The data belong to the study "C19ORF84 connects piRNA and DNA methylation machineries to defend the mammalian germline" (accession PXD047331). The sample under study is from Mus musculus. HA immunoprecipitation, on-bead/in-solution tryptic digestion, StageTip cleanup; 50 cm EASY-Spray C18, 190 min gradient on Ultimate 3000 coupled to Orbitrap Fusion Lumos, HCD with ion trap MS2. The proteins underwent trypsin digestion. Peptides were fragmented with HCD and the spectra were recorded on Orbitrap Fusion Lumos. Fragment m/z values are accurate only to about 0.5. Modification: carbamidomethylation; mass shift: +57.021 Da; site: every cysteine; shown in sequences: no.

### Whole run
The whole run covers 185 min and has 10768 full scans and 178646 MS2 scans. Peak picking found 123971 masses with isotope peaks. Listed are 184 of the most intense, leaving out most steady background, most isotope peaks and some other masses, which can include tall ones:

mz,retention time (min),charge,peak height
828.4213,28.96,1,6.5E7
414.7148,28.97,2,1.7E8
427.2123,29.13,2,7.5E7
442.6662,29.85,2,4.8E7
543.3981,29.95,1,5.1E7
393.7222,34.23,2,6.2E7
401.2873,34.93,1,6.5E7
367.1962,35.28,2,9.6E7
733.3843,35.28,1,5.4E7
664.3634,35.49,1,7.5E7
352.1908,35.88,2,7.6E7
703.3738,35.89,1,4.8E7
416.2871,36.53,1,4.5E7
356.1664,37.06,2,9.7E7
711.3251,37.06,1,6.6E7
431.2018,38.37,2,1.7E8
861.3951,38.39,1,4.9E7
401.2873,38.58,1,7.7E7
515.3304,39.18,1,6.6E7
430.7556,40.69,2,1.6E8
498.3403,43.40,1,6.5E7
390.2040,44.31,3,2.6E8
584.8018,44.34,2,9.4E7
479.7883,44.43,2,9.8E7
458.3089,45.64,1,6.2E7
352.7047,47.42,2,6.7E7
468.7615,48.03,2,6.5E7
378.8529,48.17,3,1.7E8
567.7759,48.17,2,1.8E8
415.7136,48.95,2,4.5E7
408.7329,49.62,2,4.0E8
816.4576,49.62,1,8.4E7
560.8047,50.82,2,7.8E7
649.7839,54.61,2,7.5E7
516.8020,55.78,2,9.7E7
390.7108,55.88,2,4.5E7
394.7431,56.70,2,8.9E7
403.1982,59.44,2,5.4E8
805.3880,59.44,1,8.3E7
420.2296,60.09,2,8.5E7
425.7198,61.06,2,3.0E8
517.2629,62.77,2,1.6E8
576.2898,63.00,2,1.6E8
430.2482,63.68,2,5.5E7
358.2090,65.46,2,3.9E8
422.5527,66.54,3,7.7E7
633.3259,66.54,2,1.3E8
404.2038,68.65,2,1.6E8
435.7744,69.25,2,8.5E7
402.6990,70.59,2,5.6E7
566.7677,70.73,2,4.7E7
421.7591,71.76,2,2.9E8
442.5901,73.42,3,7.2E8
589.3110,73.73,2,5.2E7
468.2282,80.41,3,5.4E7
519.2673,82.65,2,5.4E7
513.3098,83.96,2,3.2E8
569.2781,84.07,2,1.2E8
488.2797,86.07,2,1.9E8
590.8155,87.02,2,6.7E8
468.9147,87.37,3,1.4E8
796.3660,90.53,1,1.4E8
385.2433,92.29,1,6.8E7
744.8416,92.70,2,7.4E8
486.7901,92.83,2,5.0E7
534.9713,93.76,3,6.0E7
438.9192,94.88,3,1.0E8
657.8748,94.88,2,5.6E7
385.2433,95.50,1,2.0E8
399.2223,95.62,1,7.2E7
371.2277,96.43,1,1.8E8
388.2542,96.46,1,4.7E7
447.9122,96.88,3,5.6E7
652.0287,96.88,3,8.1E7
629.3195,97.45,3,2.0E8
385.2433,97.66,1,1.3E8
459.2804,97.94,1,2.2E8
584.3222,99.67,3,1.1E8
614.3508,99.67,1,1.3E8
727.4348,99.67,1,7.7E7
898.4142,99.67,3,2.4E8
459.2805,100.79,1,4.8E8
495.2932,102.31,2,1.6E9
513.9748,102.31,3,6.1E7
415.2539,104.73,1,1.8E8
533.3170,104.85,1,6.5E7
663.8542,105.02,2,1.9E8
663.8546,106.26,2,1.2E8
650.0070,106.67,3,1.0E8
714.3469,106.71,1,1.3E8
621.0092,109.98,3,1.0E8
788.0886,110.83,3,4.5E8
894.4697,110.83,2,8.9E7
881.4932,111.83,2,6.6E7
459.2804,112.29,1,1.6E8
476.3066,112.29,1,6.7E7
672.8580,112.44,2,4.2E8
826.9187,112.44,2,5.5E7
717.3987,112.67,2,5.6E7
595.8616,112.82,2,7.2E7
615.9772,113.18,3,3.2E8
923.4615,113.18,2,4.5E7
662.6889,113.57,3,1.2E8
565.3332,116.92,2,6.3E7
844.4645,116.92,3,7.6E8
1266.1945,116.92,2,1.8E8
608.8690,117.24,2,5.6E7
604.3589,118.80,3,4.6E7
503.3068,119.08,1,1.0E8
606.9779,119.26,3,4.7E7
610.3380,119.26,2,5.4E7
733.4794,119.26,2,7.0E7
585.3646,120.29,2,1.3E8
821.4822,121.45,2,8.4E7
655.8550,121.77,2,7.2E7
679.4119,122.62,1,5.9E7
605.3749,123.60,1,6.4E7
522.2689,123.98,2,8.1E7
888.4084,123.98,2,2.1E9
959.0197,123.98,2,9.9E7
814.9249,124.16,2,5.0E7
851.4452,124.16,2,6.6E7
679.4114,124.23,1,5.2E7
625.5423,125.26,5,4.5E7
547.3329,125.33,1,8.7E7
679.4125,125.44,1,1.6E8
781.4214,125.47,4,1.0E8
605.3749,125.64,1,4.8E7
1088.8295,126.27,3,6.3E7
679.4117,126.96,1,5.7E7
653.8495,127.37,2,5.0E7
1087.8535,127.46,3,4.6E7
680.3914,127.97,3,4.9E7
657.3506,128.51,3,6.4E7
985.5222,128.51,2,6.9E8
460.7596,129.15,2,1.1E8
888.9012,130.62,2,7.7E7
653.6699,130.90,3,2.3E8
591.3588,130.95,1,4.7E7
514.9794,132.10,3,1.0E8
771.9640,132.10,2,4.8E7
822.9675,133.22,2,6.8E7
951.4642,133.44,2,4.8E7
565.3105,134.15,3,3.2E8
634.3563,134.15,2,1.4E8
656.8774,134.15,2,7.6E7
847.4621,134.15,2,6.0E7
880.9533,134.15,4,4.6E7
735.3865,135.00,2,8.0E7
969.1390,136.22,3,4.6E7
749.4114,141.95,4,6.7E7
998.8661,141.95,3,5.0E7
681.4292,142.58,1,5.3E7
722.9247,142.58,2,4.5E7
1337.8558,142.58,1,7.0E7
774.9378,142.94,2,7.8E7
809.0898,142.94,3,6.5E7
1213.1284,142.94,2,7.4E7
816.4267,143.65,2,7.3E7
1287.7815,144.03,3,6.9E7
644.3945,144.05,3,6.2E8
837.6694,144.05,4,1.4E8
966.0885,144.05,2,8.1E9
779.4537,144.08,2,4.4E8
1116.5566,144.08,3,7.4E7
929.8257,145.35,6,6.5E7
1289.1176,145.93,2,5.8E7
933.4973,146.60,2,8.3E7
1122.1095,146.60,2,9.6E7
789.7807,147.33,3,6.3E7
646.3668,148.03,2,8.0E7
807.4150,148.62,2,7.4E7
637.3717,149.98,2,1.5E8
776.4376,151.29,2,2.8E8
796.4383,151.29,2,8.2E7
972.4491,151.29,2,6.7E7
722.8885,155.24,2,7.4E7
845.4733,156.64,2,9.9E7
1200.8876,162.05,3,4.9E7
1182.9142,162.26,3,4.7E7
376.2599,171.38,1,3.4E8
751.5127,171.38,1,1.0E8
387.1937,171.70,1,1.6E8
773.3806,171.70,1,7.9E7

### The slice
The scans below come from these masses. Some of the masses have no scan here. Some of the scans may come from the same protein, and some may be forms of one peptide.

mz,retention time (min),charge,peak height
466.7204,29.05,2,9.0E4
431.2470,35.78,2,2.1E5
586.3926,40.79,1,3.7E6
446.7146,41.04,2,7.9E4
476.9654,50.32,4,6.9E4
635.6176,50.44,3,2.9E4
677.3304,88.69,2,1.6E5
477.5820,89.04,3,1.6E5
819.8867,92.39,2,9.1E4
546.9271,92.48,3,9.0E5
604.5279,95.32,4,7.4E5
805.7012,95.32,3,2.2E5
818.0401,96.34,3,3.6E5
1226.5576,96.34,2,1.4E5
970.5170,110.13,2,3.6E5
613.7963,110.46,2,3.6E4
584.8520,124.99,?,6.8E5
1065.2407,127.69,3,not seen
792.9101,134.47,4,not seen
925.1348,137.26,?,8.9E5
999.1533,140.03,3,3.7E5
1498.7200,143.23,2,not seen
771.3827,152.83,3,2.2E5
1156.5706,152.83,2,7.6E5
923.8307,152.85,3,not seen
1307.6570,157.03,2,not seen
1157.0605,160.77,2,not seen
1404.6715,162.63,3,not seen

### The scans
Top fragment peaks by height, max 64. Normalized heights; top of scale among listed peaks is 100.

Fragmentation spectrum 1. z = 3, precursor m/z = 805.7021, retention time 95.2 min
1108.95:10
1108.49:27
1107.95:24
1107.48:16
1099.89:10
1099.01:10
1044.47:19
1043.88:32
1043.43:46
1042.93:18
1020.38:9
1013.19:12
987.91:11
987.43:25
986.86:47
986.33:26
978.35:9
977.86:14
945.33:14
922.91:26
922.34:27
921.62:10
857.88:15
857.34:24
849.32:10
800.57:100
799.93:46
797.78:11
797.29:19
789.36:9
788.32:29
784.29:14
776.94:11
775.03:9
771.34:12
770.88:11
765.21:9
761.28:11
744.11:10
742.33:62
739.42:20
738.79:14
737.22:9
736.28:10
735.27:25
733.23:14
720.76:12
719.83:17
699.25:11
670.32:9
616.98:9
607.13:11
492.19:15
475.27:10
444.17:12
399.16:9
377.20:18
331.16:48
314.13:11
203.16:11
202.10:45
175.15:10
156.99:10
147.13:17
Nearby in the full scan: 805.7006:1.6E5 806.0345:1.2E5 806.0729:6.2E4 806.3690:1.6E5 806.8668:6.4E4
Peak identities: 147.13 is y1 +K, 377.20 is y3 +TE, 492.19 is y4 +D, 607.13 is y5 +D, 735.27 is y6 +K, 719.83 is y12 2+, 857.34 is y14 2+ +FK, 986.86 is y16 2+ +EE, 1043.43 is y17 2+ +L, 1107.48 is y18 2+ +E, 202.10 is b2 +SN, 331.16 is b3 +E, 444.17 is b4 +L, 849.32 is b7 +EEF, 314.13 is b3-NH3, 475.27 is y8 2+ or y4-NH3, 784.29 is b13 2+ or y13 2+, 799.93 is prec-H2O 3+, 736.28 is y6 isotope
ID: SNELEEFKAECETLKDDTEK (confidence 99%)
Protein: Band 4.1-like protein 5 (Epb41l5, Q8BGS1)

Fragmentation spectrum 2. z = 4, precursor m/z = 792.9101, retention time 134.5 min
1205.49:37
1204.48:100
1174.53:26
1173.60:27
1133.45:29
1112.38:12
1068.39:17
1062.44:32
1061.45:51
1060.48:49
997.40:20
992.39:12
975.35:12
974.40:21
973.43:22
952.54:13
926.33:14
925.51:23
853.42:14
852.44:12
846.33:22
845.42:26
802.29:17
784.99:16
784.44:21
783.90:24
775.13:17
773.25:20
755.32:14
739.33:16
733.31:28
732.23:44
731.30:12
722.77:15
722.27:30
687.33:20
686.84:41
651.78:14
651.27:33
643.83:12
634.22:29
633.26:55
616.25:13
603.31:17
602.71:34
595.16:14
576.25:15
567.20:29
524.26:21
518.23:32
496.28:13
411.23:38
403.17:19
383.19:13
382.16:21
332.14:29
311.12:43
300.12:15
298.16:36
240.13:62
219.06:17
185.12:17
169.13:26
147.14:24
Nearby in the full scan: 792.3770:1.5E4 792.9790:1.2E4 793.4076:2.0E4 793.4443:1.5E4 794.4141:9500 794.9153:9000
Peak identities: 147.14 is y1 +K, 633.26 is y5, 992.39 is y8 +EDD, 853.42 is y15 2+, 1068.39 is y19 2+, 311.12 is b4 2+, 518.23 is b8 2+, 1133.45 is b9 +V, 567.20 is b9 2+, 845.42 is y7-H2O, 603.31 is b4-H2O, 634.22 is y5 isotope
ID: RWYDVQSVVPHPGSRPDSLEDDLILFK (confidence 35%)
Protein: Complement factor D (Cfd, P03953), if the peptide is right

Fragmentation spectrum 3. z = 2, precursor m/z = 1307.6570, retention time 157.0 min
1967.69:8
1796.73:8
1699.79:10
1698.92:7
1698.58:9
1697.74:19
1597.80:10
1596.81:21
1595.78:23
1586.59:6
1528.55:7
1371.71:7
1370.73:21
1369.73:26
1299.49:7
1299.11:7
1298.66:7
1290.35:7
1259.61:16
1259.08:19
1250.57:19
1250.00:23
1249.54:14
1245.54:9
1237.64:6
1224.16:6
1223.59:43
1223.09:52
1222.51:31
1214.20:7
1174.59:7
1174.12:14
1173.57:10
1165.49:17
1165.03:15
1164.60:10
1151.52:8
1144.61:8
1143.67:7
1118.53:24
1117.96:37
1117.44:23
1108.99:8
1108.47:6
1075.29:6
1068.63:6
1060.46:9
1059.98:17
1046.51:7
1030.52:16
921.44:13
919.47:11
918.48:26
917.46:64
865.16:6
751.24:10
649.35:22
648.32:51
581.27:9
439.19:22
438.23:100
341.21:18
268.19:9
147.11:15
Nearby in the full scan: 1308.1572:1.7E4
Peak identities: 147.11 is y1 +K, 341.21 is y3 +PP, 438.23 is y4 +P, 648.32 is y6 +PL, 917.46 is y9 +PGD, 1030.52 is y10 +L, 1143.67 is y11 +L, 1369.73 is y13 +PE, 1595.78 is y15 +PE, 1117.96 is y21 2+, 1174.12 is y22 2+ +L, 1223.09 is y23 2+ +P, 268.19 is b3 +GIP, 751.24 is b8, 1245.54 is b12, 1697.74 is b16, 1059.98 is y20-H2O 2+, 1068.63 is y21-H3PO4 2+, 1108.47 is y21-H2O 2+, 1165.03 is y22-H2O 2+, 1173.57 is y23-H3PO4 2+, 921.44 is b10-H3PO4, 1259.08 is prec-H3PO4 2+, 1298.66 is prec-H2O 2+, 439.19 is y4 isotope, 649.35 is y6 isotope, 918.48 is y9 isotope, 1370.73 is y13 isotope, 1596.81 is y15 isotope, 1698.58 is b16 isotope
ID: GIPLPTGDTS[Phospho]PEPELLPGDPLPPPK (confidence 90%) / GIPLPTGDT[Phospho]SPEPELLPGDPLPPPK (confidence 5%)
Protein: Eukaryotic translation initiation factor 3 subunit G (Eif3g, Q9Z1D1)

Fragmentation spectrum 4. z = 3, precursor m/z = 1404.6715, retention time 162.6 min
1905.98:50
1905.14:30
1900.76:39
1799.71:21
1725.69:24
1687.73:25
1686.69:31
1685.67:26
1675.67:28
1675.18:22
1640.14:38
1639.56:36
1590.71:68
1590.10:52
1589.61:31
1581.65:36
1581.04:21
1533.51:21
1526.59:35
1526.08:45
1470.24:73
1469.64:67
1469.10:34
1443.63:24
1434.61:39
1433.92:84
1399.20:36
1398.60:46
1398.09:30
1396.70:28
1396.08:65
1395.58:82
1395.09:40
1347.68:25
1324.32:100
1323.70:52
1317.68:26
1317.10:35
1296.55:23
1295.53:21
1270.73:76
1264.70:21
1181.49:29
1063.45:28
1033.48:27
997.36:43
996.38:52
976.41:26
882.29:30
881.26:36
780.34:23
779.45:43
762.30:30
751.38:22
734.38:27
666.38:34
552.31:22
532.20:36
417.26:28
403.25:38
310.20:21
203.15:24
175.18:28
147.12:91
Peak identities: 175.18 is y1 +R, 976.41 is y8, 1063.45 is y9 +S, 532.20 is y9 2+, 1317.10 is y23 2+, 1398.09 is y24 2+ +Y, 1433.92 is y25 2+ +A, 1469.64 is y26 2+ +A, 1526.08 is y27 2+ +L, 1590.10 is y28 2+ +Q, 1639.56 is y29 2+ +V, 1675.18 is y30 2+ +A, 1725.69 is y31 2+ +T, 1905.14 is y34 2+ +PFD, 1270.73 is y34 3+, 1323.70 is y35 3+ +C, 403.25 is b3 +LEC, 762.30 is b6 +PFD, 1033.48 is b9 +TAV, 1581.04 is y28-H2O 2+, 1675.67 is b15-H2O, 734.38 is a6, 1317.68 is a12 or y35-H2O 3+
ID: LECPFDTAVQLAAYNLQAELGDYDLAEHSPELVSEFR via the M+1 peak (confidence 70%) / LECPFDTAVQLAAYN[Deamidated]LQAELGDYDLAEHSPELVSEFR (confidence 15%)
Protein: Band 4.1-like protein 5 (Epb41l5, Q8BGS1)

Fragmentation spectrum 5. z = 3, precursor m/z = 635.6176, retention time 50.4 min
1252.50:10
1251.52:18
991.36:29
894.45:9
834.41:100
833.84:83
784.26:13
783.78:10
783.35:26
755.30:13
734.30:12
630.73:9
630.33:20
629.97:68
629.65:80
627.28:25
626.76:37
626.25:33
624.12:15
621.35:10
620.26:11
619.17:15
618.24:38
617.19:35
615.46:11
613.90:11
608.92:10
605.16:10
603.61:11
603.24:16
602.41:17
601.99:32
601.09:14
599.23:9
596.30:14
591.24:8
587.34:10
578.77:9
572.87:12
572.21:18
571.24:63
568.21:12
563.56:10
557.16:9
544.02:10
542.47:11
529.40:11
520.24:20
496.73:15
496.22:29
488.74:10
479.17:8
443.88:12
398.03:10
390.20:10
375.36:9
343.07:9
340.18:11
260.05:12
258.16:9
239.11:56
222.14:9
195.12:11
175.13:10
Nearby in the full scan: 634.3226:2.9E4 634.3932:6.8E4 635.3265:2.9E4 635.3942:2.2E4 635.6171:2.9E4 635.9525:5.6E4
Peak identities: 175.13 is y1 +R, 520.24 is y4 +CGQ, 734.30 is y6 +DV, 894.45 is y7 +C, 991.36 is y8 +P, 496.22 is y8 2+, 1251.52 is y10 +PY, 626.76 is y10 2+, 755.30 is y12 2+ +EK, 783.35 is y13 2+ +G, 833.84 is y14 2+ +T, 601.99 is y15 3+ +H, 239.11 is b2 +TH, 340.18 is b3 +T, 629.65 is prec-H2O 3+, 1252.50 is y10 isotope
ID: THTGEKPYPCDVCGQR (confidence 99%)
Protein: Zinc finger protein 652 (Znf652, Q5DU09)

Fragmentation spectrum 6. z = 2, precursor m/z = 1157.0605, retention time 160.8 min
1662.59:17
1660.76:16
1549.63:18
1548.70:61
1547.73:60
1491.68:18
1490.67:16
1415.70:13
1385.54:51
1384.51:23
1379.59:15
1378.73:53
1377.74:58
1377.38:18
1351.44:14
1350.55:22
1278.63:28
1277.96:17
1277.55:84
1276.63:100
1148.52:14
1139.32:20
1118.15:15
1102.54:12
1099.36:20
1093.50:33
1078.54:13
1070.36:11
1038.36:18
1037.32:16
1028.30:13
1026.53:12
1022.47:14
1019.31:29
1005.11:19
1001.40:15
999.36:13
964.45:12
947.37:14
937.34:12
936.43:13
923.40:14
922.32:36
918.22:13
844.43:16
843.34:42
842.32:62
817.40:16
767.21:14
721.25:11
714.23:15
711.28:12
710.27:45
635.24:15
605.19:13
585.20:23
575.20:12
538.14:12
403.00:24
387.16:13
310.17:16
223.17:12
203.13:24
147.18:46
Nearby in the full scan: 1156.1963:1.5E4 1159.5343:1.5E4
Peak identities: 147.18 is y1 +K, 710.27 is y6, 922.32 is y8 +LV, 1078.54 is y10 +GV, 1276.63 is y12 +PT, 1377.74 is y13 +T, 1490.67 is y14 +L, 1547.73 is y15 +G, 1660.76 is y16 +L, 403.00 is b4, 936.43 is b9, 1037.32 is b10 +T, 635.24 is b6-H2O, 918.22 is b9-H2O, 1019.31 is b10-H2O, 538.14 is a5, 711.28 is y6 isotope, 923.40 is y8 isotope, 1277.55 is y12 isotope, 1378.73 is y13 isotope, 1491.68 is y14 isotope, 1548.70 is y15 isotope
ID: DGN[Deamidated]DYSLGLTPTGVLVFEGETK (confidence 90%)
Protein: Band 4.1-like protein 5 (Epb41l5, Q8BGS1)

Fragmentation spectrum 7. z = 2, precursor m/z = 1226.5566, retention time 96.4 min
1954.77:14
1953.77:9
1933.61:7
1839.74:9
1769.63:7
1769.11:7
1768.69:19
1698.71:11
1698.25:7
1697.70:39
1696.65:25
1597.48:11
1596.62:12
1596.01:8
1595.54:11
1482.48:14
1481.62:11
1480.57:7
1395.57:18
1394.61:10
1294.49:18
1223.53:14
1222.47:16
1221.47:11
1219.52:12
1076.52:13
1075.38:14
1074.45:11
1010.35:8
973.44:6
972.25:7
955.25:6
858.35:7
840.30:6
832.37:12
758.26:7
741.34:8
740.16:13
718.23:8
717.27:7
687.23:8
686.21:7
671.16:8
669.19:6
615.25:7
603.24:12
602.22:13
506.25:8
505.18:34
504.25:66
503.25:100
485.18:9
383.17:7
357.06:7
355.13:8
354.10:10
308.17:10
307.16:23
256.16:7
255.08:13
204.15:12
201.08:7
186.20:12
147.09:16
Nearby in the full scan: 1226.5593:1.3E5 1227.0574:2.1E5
Peak identities: 147.09 is y1 +K, 307.16 is y2 +C, 503.25 is y4 +PV, 602.22 is y5 +V, 717.27 is y6 +D, 1074.45 is y9 +NEN, 1221.47 is y10 +F, 1480.57 is y13 +STA, 186.20 is b2 +NA, 615.25 is b6, 686.21 is b7 +A, 858.35 is b9 +AT, 485.18 is y4-H2O, 255.08 is b3-H2O, 354.10 is b4-H2O, 669.19 is b7-NH3, 740.16 is b8-NH3, 840.30 is b9-H2O, 955.25 is b10-NH3
ID: NASVQDAATNSTAFNENDVPVCK (confidence 99%)
Protein: Band 4.1-like protein 5 (Epb41l5, Q8BGS1)

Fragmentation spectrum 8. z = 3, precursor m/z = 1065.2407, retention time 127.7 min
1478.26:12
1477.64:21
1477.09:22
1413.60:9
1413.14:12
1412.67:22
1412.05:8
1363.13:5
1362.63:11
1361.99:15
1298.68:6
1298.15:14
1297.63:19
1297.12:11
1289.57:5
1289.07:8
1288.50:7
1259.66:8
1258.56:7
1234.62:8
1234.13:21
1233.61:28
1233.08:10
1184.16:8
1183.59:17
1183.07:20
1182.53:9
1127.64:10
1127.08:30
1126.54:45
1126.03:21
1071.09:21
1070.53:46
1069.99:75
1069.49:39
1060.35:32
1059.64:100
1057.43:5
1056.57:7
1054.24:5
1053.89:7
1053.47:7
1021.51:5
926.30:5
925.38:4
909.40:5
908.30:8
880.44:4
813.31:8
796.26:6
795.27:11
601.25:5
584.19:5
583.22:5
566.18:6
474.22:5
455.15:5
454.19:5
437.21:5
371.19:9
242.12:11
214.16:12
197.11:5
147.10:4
Peak identities: 147.10 is y1 +K, 474.22 is y4 +EVV, 1258.56 is y11, 1021.51 is y18 2+, 1069.99 is y19 2+ +P, 1126.54 is y20 2+ +L, 1183.07 is y21 2+ +I, 1233.61 is y22 2+ +T, 1297.63 is y23 2+ +Q, 1361.99 is y24 2+ +E, 908.30 is y24 3+, 1412.67 is y25 2+ +T, 1477.09 is y26 2+ +E, 242.12 is b2 +QL, 371.19 is b3 +E, 601.25 is b5 +TE, 1056.57 is b9, 454.19 is b4-H2O, 455.15 is b4-NH3, 583.22 is b5-H2O, 813.31 is b7-NH3, 925.38 is b8-H2O, 926.30 is b8-NH3, 214.16 is a2, 1059.64 is prec-H2O 3+, 1057.43 is b9 isotope
ID: QLETEQTILPSLRPTIDINVNSQEEVVK (confidence 90%)
Protein: Band 4.1-like protein 5 (Epb41l5, Q8BGS1)

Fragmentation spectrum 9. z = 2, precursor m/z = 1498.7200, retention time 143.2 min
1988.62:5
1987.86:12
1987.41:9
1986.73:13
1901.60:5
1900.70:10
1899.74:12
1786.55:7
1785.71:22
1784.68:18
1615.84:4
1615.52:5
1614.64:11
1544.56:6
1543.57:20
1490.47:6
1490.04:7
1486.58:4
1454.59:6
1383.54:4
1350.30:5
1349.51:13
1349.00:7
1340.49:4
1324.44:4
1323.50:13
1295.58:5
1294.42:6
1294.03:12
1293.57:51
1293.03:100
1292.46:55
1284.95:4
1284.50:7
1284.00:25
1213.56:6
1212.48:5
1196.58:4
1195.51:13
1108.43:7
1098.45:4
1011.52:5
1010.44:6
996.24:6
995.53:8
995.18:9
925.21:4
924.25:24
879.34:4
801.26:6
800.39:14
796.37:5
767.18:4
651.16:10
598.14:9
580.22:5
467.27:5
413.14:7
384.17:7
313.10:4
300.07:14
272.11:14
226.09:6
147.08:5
Peak identities: 147.08 is y1 +K, 651.16 is y5, 924.25 is y8 +GTD, 995.18 is y9 +A, 1108.43 is y10 +L, 1323.50 is y13 +GAS, 1486.58 is y14 +Y, 1543.57 is y15 +G, 1614.64 is y16 +A, 1784.68 is y18 +GL, 1899.74 is y19 +N[Deamidated], 1986.73 is y20 +S, 1293.03 is y26 2+, 1349.51 is y27 2+ +I, 300.07 is b2 +WI, 413.14 is b3 +I, 796.37 is b7, 1010.44 is b9 +TI, 1212.48 is b11 +SN[Deamidated], 879.34 is b8-H2O, 272.11 is a2, 1195.51 is b11-NH3 or y11, 1284.00 is y26-H2O 2+ or y26-NH3 2+, 925.21 is y8 isotope, 1011.52 is b9 isotope, 1324.44 is y13 isotope, 1544.56 is y15 isotope, 1615.52 is y16 isotope, 1785.71 is y18 isotope, 1900.70 is y19 isotope
ID: WIIPQSATISN[Deamidated]GLAGYGASLAGTDECSQK (confidence 95%)
Protein: Band 4.1-like protein 5 (Epb41l5, Q8BGS1)

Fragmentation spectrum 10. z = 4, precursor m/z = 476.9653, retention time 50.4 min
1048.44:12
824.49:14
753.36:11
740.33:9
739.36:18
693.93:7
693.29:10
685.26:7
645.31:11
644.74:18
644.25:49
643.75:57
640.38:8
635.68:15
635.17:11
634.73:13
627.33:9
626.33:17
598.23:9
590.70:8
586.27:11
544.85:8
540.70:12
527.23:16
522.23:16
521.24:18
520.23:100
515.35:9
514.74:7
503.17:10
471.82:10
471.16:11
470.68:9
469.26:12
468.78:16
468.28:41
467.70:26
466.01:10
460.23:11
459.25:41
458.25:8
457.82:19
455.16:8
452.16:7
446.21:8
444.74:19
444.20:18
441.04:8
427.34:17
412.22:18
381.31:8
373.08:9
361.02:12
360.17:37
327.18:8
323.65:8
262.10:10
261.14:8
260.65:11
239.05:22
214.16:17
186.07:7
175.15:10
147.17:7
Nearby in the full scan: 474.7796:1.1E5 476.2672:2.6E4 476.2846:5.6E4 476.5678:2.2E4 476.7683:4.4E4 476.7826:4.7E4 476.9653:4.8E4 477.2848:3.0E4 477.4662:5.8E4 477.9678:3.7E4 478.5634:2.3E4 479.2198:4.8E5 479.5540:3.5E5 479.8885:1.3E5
Same neutral mass as scan 5, at another charge and at about the same time. Recurring here: that scan's b2, y1 and y4.
Peak identities: 175.15 is y1 +R, 360.17 is y3 +GQ, 520.23 is y4 +C, 260.65 is y4 2+, 239.05 is b2 +TH, 457.82 is b8 2+, 586.27 is b10 2+ +PC, 643.75 is b11 2+ +D, 693.29 is b12 2+ +V, 503.17 is y4-NH3, 626.33 is y10 2+ or a6, 361.02 is y3 isotope, 521.24 is y4 isotope
ID: THTGEKPYPCDVCGQR (confidence 99%)
Protein: Zinc finger protein 652 (Znf652, Q5DU09)

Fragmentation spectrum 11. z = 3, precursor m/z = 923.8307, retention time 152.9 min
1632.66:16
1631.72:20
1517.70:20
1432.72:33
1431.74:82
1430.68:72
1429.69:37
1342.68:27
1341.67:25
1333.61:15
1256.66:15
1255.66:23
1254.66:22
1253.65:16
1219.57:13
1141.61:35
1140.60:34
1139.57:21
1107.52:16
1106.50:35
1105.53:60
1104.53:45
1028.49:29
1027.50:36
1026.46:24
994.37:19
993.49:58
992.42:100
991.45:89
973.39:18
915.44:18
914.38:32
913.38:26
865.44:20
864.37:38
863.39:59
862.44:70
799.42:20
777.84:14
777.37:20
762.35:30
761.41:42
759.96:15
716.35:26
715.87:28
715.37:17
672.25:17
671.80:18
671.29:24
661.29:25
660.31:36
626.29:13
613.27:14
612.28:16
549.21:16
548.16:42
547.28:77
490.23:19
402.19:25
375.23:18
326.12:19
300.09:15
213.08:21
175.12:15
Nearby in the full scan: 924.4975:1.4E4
Peak identities: 175.12 is y1 +R, 375.23 is y3 +VT, 490.23 is y4 +D, 547.28 is y5 +G, 660.31 is y6 +I, 761.41 is y7 +T, 862.44 is y8 +T, 991.45 is y9 +E, 1104.53 is y10 +L, 1429.69 is y13 +PDL, 715.87 is y13 2+, 402.19 is b3 +KCL, 612.28 is b5 +PL, 913.38 is b8 +SVD, 1026.46 is b9 +L, 1139.57 is b10 +L, 1253.65 is b11 +N, 777.37 is b14 2+ +SPD, 1140.60 is b21 2+, 973.39 is y9-H2O, 671.29 is b12 2+ or a6
ID: KCLPLSVDLLNSPDLLETTIGDVTR (confidence 99%)
Protein: Band 4.1-like protein 5 (Epb41l5, Q8BGS1)

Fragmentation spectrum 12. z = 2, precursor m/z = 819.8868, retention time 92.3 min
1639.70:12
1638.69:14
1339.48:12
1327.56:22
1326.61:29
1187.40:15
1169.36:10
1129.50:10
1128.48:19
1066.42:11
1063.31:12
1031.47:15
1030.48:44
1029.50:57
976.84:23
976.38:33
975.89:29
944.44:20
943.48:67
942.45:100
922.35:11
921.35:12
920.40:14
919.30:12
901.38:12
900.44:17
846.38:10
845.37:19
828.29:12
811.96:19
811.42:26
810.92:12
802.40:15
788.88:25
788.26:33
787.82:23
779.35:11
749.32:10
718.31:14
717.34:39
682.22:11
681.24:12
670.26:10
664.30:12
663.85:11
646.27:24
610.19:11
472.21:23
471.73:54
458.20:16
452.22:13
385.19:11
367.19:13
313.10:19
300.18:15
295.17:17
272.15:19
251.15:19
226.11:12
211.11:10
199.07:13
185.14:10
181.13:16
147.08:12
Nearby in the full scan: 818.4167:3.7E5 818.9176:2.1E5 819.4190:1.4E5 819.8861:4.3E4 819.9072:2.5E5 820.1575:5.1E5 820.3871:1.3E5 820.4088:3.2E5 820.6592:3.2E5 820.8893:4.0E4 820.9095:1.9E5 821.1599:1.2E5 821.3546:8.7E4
Peak identities: 147.08 is y1 +K, 900.44 is y8, 1063.31 is y9 +Y, 1339.48 is y11 +EM[Oxidation], 670.26 is y11 2+, 300.18 is b2 +WL, 272.15 is a2, 810.92 is prec-H2O 2+, 901.38 is y8 isotope
ID: WLEM[Oxidation]YGVDM[Oxidation]HVVK (confidence 90%)
Protein: Band 4.1-like protein 5 (Epb41l5, Q8BGS1)

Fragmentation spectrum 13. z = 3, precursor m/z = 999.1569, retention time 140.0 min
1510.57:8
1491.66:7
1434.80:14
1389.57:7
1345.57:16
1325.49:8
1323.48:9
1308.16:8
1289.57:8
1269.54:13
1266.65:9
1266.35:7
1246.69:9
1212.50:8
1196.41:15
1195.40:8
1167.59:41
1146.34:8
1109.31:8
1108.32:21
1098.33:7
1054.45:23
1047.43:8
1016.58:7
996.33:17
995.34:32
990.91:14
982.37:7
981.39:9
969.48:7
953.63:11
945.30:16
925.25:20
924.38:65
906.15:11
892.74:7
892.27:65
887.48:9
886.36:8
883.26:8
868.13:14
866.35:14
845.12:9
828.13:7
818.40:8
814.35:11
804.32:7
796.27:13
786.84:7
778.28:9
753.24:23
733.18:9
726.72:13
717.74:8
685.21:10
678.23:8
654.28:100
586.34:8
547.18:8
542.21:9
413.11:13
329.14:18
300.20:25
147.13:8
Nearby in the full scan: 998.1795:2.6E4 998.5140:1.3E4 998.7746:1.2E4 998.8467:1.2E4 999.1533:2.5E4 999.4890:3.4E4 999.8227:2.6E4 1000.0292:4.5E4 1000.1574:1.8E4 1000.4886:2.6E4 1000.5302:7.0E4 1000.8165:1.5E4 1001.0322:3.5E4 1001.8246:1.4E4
Relative to scan 9, the neutral mass is about 0.98 Da lighter. Shared peaks include that scan's b2, b3, b7, y1, y8, y9, y10 and y13.
Peak identities: 147.13 is y1 +K, 924.38 is y8, 995.34 is y9 +A, 1108.32 is y10 +L, 1195.40 is y11 +S, 1266.65 is y12 +A, 1323.48 is y13 +G, 892.74 is y18 2+, 300.20 is b2 +WI, 413.11 is b3 +I, 796.27 is b7, 726.72 is b14 2+, 778.28 is b7-H2O, 717.74 is b14-H2O 2+, 1491.66 is b15-H2O, 925.25 is y8 isotope, 996.33 is y9 isotope, 1109.31 is y10 isotope
ID: WIIPQSATISNGLAGYGASLAGTDECSQK (confidence 90%)
Protein: Band 4.1-like protein 5 (Epb41l5, Q8BGS1)

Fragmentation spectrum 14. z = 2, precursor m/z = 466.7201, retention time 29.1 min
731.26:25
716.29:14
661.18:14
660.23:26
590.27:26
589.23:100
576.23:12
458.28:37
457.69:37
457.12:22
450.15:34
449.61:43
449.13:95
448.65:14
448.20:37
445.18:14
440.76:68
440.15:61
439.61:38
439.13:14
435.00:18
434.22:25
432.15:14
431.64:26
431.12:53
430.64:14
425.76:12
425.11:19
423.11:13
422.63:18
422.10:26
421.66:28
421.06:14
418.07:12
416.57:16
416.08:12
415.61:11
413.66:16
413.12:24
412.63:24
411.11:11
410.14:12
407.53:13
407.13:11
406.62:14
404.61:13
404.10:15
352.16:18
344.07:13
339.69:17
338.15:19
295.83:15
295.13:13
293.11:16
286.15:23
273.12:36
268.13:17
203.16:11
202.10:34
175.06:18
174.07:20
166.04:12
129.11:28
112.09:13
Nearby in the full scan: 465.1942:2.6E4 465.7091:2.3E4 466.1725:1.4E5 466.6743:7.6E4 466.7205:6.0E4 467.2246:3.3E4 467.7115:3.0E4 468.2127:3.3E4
Peak identities: 293.11 is y2 +HH, 421.06 is y3 +Q, 589.23 is y5 +PA, 295.13 is y5 2+, 660.23 is y6 +A, 731.26 is y7 +A, 202.10 is b2 +NS, 273.12 is b3 +A, 344.07 is b4 +A, 404.10 is y3-NH3, 174.07 is a2, 457.69 is prec-H2O 2+, 590.27 is y5 isotope, 661.18 is y6 isotope
ID: NSAAPAQHH (confidence 98%)
Protein: Zinc finger protein 652 (Znf652, Q5DU09)

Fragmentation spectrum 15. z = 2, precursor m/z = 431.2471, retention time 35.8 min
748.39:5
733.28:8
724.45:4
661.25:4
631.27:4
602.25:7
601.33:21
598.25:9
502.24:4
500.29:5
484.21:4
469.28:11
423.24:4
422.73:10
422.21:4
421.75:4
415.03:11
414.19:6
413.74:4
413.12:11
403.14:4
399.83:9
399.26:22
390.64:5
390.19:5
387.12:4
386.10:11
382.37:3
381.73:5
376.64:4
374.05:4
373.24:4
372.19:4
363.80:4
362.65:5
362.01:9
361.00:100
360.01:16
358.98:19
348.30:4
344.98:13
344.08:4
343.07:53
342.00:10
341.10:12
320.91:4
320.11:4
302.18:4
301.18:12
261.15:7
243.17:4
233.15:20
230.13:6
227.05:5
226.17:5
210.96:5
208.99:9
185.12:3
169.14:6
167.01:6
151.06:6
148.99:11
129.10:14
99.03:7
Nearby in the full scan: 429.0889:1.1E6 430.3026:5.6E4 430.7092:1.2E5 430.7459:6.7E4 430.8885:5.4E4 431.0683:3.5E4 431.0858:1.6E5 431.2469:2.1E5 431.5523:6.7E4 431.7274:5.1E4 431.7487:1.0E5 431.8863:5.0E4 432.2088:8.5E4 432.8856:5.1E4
Peak identities: 733.28 is y6, 129.10 is y1-H2O, 341.10 is b3-H2O
ID: KMVENIK (confidence 30%) / IERTTNK (confidence 10%)

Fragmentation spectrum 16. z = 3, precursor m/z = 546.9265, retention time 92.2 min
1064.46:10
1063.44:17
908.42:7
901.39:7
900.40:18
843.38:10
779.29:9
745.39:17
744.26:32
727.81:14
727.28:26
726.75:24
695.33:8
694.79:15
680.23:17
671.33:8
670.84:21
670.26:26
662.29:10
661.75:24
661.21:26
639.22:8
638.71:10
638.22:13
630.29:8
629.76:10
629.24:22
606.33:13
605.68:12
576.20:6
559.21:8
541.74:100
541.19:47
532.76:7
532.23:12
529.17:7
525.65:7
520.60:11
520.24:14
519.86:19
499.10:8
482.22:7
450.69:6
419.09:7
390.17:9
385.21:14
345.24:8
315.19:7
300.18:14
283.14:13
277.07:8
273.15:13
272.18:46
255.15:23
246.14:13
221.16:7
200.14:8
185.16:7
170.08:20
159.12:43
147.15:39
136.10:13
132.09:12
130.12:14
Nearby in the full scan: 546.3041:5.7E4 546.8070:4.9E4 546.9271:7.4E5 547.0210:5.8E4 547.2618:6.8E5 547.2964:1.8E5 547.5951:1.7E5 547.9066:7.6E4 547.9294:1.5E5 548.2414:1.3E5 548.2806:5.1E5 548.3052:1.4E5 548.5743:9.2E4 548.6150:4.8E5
The same neutral mass as scan 12, at another charge and at about the same time. Recurring here: that scan's b2, y1, y8, y9 and y11 2+.
Peak identities: 147.15 is y1 +K, 246.14 is y2 +V, 345.24 is y3 +V, 482.22 is y4 +H, 629.24 is y5 +M[Oxidation], 315.19 is y5 2+, 744.26 is y6 +D, 843.38 is y7 +V, 900.40 is y8 +G, 450.69 is y8 2+, 1063.44 is y9 +Y, 532.23 is y9 2+, 605.68 is y10 2+ +M[Oxidation], 670.26 is y11 2+ +E, 726.75 is y12 2+ +L, 300.18 is b2 +WL, 576.20 is b4 +EM[Oxidation], 638.71 is b10-H2O 2+, 272.18 is a2, 541.19 is prec-H2O 3+, 136.10 is Imm-Y, 159.12 is Imm-W, 745.39 is y6 isotope, 901.39 is y8 isotope, 1064.46 is y9 isotope
ID: WLEM[Oxidation]YGVDM[Oxidation]HVVK (confidence 99%)
Protein: Band 4.1-like protein 5 (Epb41l5, Q8BGS1)

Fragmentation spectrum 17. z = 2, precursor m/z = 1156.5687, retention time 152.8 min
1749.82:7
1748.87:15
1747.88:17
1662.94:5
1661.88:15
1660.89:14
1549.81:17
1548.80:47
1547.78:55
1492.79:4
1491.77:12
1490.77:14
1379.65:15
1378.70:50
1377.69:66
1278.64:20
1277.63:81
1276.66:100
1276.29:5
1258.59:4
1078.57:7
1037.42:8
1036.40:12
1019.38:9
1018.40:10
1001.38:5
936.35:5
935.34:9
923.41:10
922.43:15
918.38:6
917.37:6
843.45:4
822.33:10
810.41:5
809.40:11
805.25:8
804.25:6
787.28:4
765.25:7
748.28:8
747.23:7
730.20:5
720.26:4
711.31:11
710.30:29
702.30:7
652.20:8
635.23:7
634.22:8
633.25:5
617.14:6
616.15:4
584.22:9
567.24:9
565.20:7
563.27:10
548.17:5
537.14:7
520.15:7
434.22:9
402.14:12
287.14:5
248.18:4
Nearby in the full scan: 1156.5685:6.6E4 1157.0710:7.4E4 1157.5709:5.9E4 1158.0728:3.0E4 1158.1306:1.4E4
Relative to scan 6, this peptide measures about 0.98 Da lighter. Shared peaks include scan 6's y6, y8, y10, y12, y13, y14, y15 and y16.
Peak identities: 248.18 is y2 +TK, 434.22 is y4 +GE, 563.27 is y5 +E, 710.30 is y6 +F, 809.40 is y7 +V, 922.43 is y8 +L, 1078.57 is y10 +GV, 1276.66 is y12 +PT, 1377.69 is y13 +T, 1490.77 is y14 +L, 1547.78 is y15 +G, 1660.89 is y16 +L, 1747.88 is y17 +S, 287.14 is b3 +DGN, 402.14 is b4 +D, 565.20 is b5 +Y, 652.20 is b6 +S, 765.25 is b7 +L, 822.33 is b8 +G, 935.34 is b9 +L, 1036.40 is b10 +T, 1749.82 is b17, 1258.59 is y12-H2O, 548.17 is b5-NH3, 634.22 is b6-H2O, 747.23 is b7-H2O, 748.28 is b7-NH3, 804.25 is b8-H2O, 805.25 is b8-NH3, 917.37 is b9-H2O, 918.38 is b9-NH3, 1018.40 is b10-H2O, 537.14 is a5, 711.31 is y6 isotope, 810.41 is y7 isotope, 923.41 is y8 isotope, 936.35 is b9 isotope, 1037.42 is b10 isotope, 1277.63 is y12 isotope, 1378.70 is y13 isotope, 1491.77 is y14 isotope, 1548.80 is y15 isotope, 1661.88 is y16 isotope, 1748.87 is y17 isotope
ID: DGNDYSLGLTPTGVLVFEGETK (confidence 99%)
Protein: Band 4.1-like protein 5 (Epb41l5, Q8BGS1)

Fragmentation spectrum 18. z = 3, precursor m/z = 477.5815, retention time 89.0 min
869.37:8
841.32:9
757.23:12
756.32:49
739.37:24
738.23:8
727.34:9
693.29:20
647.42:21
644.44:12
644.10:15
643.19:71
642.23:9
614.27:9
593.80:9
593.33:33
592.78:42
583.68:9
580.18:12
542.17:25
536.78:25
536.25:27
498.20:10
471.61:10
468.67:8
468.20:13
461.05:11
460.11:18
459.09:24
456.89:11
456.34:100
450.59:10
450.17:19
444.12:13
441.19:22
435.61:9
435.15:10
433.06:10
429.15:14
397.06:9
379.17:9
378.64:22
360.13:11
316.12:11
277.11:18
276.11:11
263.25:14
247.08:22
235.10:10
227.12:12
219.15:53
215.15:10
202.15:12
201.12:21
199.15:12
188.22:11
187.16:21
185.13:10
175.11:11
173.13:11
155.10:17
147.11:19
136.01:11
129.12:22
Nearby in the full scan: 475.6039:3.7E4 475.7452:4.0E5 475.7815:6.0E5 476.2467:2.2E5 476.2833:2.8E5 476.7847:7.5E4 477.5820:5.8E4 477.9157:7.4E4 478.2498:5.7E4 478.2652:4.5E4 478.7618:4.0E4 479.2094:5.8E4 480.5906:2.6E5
Peak identities: 175.11 is y1 +R, 441.19 is y3 +HE, 542.17 is y4 +T, 643.19 is y5 +T, 756.32 is y6 +L, 378.64 is y6 2+, 869.37 is y7 +I, 435.15 is y7 2+, 536.25 is y9 2+ +DS, 592.78 is y10 2+ +L, 642.23 is y11 2+ +V, 247.08 is b2 +M[Oxidation]V, 360.13 is b3 +L, 219.15 is a2, 644.10 is y5 isotope, 757.23 is y6 isotope
ID: M[Oxidation]VLDSILTTHER (confidence 99%)
Protein: Large ribosomal subunit protein mL48 (Mrpl48, E9QPQ8)

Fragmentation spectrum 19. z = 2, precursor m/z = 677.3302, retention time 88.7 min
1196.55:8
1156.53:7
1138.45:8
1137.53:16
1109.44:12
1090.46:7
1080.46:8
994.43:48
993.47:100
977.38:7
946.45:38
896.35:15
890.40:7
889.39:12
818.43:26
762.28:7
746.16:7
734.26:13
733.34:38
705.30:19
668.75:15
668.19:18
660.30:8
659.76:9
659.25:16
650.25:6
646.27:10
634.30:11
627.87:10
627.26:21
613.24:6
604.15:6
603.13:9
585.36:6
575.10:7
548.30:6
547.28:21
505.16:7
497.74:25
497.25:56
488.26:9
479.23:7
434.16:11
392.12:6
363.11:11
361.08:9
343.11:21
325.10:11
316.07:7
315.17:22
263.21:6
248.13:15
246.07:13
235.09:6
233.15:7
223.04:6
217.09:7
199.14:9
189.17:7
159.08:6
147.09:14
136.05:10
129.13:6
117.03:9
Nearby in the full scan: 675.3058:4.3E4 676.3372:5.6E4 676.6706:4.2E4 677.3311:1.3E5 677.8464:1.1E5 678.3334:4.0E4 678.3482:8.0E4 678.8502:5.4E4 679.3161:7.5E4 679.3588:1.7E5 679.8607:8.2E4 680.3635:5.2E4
Peak identities: 147.09 is y1 +K, 248.13 is y2 +T, 363.11 is y3 +D, 434.16 is y4 +A, 547.28 is y5 +L, 646.27 is y6 +V, 733.34 is y7 +S, 896.35 is y8 +Y, 993.47 is y9 +P, 497.25 is y9 2+, 1080.46 is y10 +S, 1137.53 is y11 +G, 217.09 is b2 +ES, 361.08 is b4 +GS, 129.13 is y1-H2O, 488.26 is y9-H2O 2+, 199.14 is b2-H2O, 343.11 is b4-H2O, 603.13 is b6-H2O, 189.17 is a2, 246.07 is a3, 668.19 is prec-H2O 2+, 136.05 is Imm-Y, 548.30 is y5 isotope, 734.26 is y7 isotope, 994.43 is y9 isotope, 1138.45 is y11 isotope
ID: ESGSPYSVLADTK (confidence 99%)
Protein: Zinc finger protein 652 (Znf652, Q5DU09)

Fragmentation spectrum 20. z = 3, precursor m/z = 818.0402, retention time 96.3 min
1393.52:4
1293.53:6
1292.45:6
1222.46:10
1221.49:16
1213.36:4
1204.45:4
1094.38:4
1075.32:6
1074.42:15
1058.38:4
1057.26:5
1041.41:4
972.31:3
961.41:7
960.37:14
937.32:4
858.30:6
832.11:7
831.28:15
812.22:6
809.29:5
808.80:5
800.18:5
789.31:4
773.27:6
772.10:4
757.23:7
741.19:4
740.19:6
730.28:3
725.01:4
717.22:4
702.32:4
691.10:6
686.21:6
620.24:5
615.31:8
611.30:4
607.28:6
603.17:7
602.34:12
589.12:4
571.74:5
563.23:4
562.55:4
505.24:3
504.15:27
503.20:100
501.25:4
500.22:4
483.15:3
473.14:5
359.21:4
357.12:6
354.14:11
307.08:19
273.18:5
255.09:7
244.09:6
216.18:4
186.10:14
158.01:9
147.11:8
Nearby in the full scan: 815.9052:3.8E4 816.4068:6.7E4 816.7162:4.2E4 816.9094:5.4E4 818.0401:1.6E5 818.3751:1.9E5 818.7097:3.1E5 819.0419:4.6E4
The same neutral mass as scan 7, in a different charge state and at about the same time. Recurring here: scan 7's b9, y1, y2, y4, y5, y6, y9 and y10.
Peak identities: 147.11 is y1 +K, 307.08 is y2 +C, 503.20 is y4 +PV, 602.34 is y5 +V, 717.22 is y6 +D, 359.21 is y6 2+, 831.28 is y7 +N, 960.37 is y8 +E, 1074.42 is y9 +N, 1221.49 is y10 +F, 611.30 is y10 2+, 1292.45 is y11 +A, 1393.52 is y12 +T, 186.10 is b2 +NA, 273.18 is b3 +S, 500.22 is b5 +VQ, 615.31 is b6 +D, 686.21 is b7 +A, 757.23 is b8 +A, 858.30 is b9 +T, 972.31 is b10 +N, 1204.45 is y10-NH3, 255.09 is b3-H2O, 354.14 is b4-H2O, 483.15 is b5-NH3, 571.74 is b12-H2O 2+, 607.28 is b13-H2O 2+, 158.01 is a2, 504.15 is y4 isotope, 832.11 is y7 isotope, 961.41 is y8 isotope, 1075.32 is y9 isotope, 1222.46 is y10 isotope
ID: NASVQDAATNSTAFNENDVPVCK (confidence 99%)
Protein: Band 4.1-like protein 5 (Epb41l5, Q8BGS1)

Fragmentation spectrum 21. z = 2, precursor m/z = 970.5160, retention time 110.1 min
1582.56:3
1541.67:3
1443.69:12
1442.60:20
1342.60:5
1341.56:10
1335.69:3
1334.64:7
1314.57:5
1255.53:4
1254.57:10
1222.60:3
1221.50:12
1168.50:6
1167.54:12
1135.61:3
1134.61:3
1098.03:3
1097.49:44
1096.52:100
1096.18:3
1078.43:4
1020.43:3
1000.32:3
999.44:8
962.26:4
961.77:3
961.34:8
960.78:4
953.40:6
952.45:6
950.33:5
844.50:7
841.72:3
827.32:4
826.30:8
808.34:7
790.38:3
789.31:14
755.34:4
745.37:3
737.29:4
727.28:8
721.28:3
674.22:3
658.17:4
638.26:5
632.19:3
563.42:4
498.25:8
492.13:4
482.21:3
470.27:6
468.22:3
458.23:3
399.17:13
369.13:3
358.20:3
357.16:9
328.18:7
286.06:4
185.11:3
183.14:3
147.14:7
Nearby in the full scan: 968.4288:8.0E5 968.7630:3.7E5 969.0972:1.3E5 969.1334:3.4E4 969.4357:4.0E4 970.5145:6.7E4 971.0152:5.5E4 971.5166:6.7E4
Peak identities: 147.14 is y1 +K, 789.31 is y7, 999.44 is y9 +PL, 1096.52 is y10 +P, 1167.54 is y11 +A, 1254.57 is y12 +S, 1341.56 is y13 +S, 1442.60 is y14 +T, 1541.67 is y15 +V, 328.18 is b3 +LVD, 399.17 is b4 +A, 498.25 is b5 +V, 844.50 is b9, 674.22 is y6-H2O, 1078.43 is y10-H2O, 755.34 is b8-H2O, 826.30 is b9-H2O, 1020.43 is b11-H2O, 185.11 is a2, 470.27 is a5, 745.37 is a8, 790.38 is y7 isotope, 827.32 is b9-H2O isotope, 1000.32 is y9 isotope, 1097.49 is y10 isotope, 1168.50 is y11 isotope, 1255.53 is y12 isotope, 1342.60 is y13 isotope, 1443.69 is y14 isotope
ID: LVDAVTSSAPPLPEDSTLK (confidence 99%)
Protein: Band 4.1-like protein 5 (Epb41l5, Q8BGS1)

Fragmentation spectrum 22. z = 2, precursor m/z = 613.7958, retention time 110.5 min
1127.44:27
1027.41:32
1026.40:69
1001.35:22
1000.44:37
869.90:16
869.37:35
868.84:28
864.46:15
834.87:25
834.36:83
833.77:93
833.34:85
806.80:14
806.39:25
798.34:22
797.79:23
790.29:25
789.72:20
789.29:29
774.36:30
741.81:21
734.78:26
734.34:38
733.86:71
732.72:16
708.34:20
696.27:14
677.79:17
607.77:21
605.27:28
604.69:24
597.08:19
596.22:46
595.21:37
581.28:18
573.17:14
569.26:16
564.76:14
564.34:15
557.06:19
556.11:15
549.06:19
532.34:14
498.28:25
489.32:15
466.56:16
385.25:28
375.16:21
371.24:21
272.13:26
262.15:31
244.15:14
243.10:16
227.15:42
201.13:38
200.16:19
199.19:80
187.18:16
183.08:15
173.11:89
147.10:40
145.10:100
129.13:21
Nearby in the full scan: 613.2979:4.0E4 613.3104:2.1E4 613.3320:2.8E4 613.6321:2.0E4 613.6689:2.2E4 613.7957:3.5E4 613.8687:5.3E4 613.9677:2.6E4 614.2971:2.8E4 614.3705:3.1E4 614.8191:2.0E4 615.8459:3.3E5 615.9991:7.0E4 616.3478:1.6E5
Peak identities: 147.10 is y1 +K, 262.15 is y2 +D, 696.27 is y5 +FWT, 1026.40 is y8 +GSW, 1127.44 is y9 +T, 564.34 is y9 2+, 201.13 is b2 +VT, 864.46 is b7, 129.13 is y1-H2O, 183.08 is b2-H2O, 173.11 is a2, 604.69 is prec-H2O 2+, 1027.41 is y8 isotope
ID: VTGSWFWTDK (confidence 99%)
Protein: G-protein coupled receptor-associated sorting protein 1 (Gprasp1, Q5U4C1)

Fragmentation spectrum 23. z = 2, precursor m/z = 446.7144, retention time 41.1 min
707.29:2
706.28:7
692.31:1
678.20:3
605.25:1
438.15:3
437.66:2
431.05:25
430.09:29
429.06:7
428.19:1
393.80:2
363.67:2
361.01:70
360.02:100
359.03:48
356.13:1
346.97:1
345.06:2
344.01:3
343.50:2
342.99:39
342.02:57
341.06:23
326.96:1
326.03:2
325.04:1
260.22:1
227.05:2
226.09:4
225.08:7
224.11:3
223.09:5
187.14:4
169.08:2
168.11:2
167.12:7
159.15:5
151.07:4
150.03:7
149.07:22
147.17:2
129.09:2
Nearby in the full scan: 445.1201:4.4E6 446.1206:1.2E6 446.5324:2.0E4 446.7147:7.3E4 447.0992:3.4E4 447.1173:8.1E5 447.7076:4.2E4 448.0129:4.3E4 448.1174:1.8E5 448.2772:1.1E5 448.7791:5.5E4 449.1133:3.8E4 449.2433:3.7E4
Peak identities: 147.17 is y1 +K, 706.28 is y6, 187.14 is b2 +SV, 159.15 is a2, 707.29 is y6 isotope
ID: SVGVNCEK (confidence 90%)
Protein: G-protein coupled receptor-associated sorting protein 1 (Gprasp1, Q5U4C1)

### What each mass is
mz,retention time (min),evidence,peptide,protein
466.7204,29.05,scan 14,NSAAPAQHH,Znf652
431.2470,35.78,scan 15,KMVENIK (only a guess),-
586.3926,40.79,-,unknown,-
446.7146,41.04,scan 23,SVGVNCEK,Gprasp1
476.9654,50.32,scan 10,THTGEKPYPCDVCGQR,Znf652
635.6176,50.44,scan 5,THTGEKPYPCDVCGQR,Znf652
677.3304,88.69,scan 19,ESGSPYSVLADTK,Znf652
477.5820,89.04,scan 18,M[Oxidation]VLDSILTTHER,Mrpl48
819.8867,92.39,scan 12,WLEM[Oxidation]YGVDM[Oxidation]HVVK,Epb41l5
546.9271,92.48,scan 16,WLEM[Oxidation]YGVDM[Oxidation]HVVK,Epb41l5
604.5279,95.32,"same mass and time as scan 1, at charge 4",SNELEEFKAECETLKDDTEK,Epb41l5
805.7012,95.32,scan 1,SNELEEFKAECETLKDDTEK,Epb41l5
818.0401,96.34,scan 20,NASVQDAATNSTAFNENDVPVCK,Epb41l5
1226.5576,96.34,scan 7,NASVQDAATNSTAFNENDVPVCK,Epb41l5
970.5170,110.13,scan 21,LVDAVTSSAPPLPEDSTLK,Epb41l5
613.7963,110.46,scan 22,VTGSWFWTDK,Gprasp1
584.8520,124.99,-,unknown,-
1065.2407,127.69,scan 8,QLETEQTILPSLRPTIDINVNSQEEVVK,Epb41l5
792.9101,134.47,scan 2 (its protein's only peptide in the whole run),RWYDVQSVVPHPGSRPDSLEDDLILFK (only a guess),"Cfd, if the peptide is right (rests on one peptide)"
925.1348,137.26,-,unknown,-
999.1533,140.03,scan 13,WIIPQSATISNGLAGYGASLAGTDECSQK,Epb41l5
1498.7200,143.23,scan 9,WIIPQSATISN[Deamidated]GLAGYGASLAGTDECSQK,Epb41l5
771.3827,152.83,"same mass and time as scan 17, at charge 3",DGNDYSLGLTPTGVLVFEGETK,Epb41l5
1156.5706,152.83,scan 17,DGNDYSLGLTPTGVLVFEGETK,Epb41l5
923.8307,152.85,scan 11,KCLPLSVDLLNSPDLLETTIGDVTR,Epb41l5
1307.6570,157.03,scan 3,GIPLPTGDTS[Phospho]PEPELLPGDPLPPPK (site uncertain),Eif3g
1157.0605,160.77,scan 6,DGN[Deamidated]DYSLGLTPTGVLVFEGETK,Epb41l5
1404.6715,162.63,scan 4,LECPFDTAVQLAAYNLQAELGDYDLAEHSPELVSEFR via the M+1 peak (uncertain),Epb41l5

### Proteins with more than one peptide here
- Scans 1, 4, 6, 7, 8, 9, 11, 12, 13, 16, 17, 20 and 21: 9 peptides of Band 4.1-like protein 5 (Epb41l5, Q8BGS1). These scans cover residues 152-188, 226-238, 241-262, 444-468, 488-507, 510-537, 587-609, 663-691 and 704-722 of its 731 residues.
- Scans 5, 10, 14 and 19: 3 peptides of Zinc finger protein 652 (Znf652, Q5DU09). These scans cover residues 54-66, 461-476 and 600-608 of its 608 residues.
- Scans 22 and 23: 2 peptides of G-protein coupled receptor-associated sorting protein 1 (Gprasp1, Q5U4C1). These scans cover residues 530-537 and 839-848 of its 1347 residues.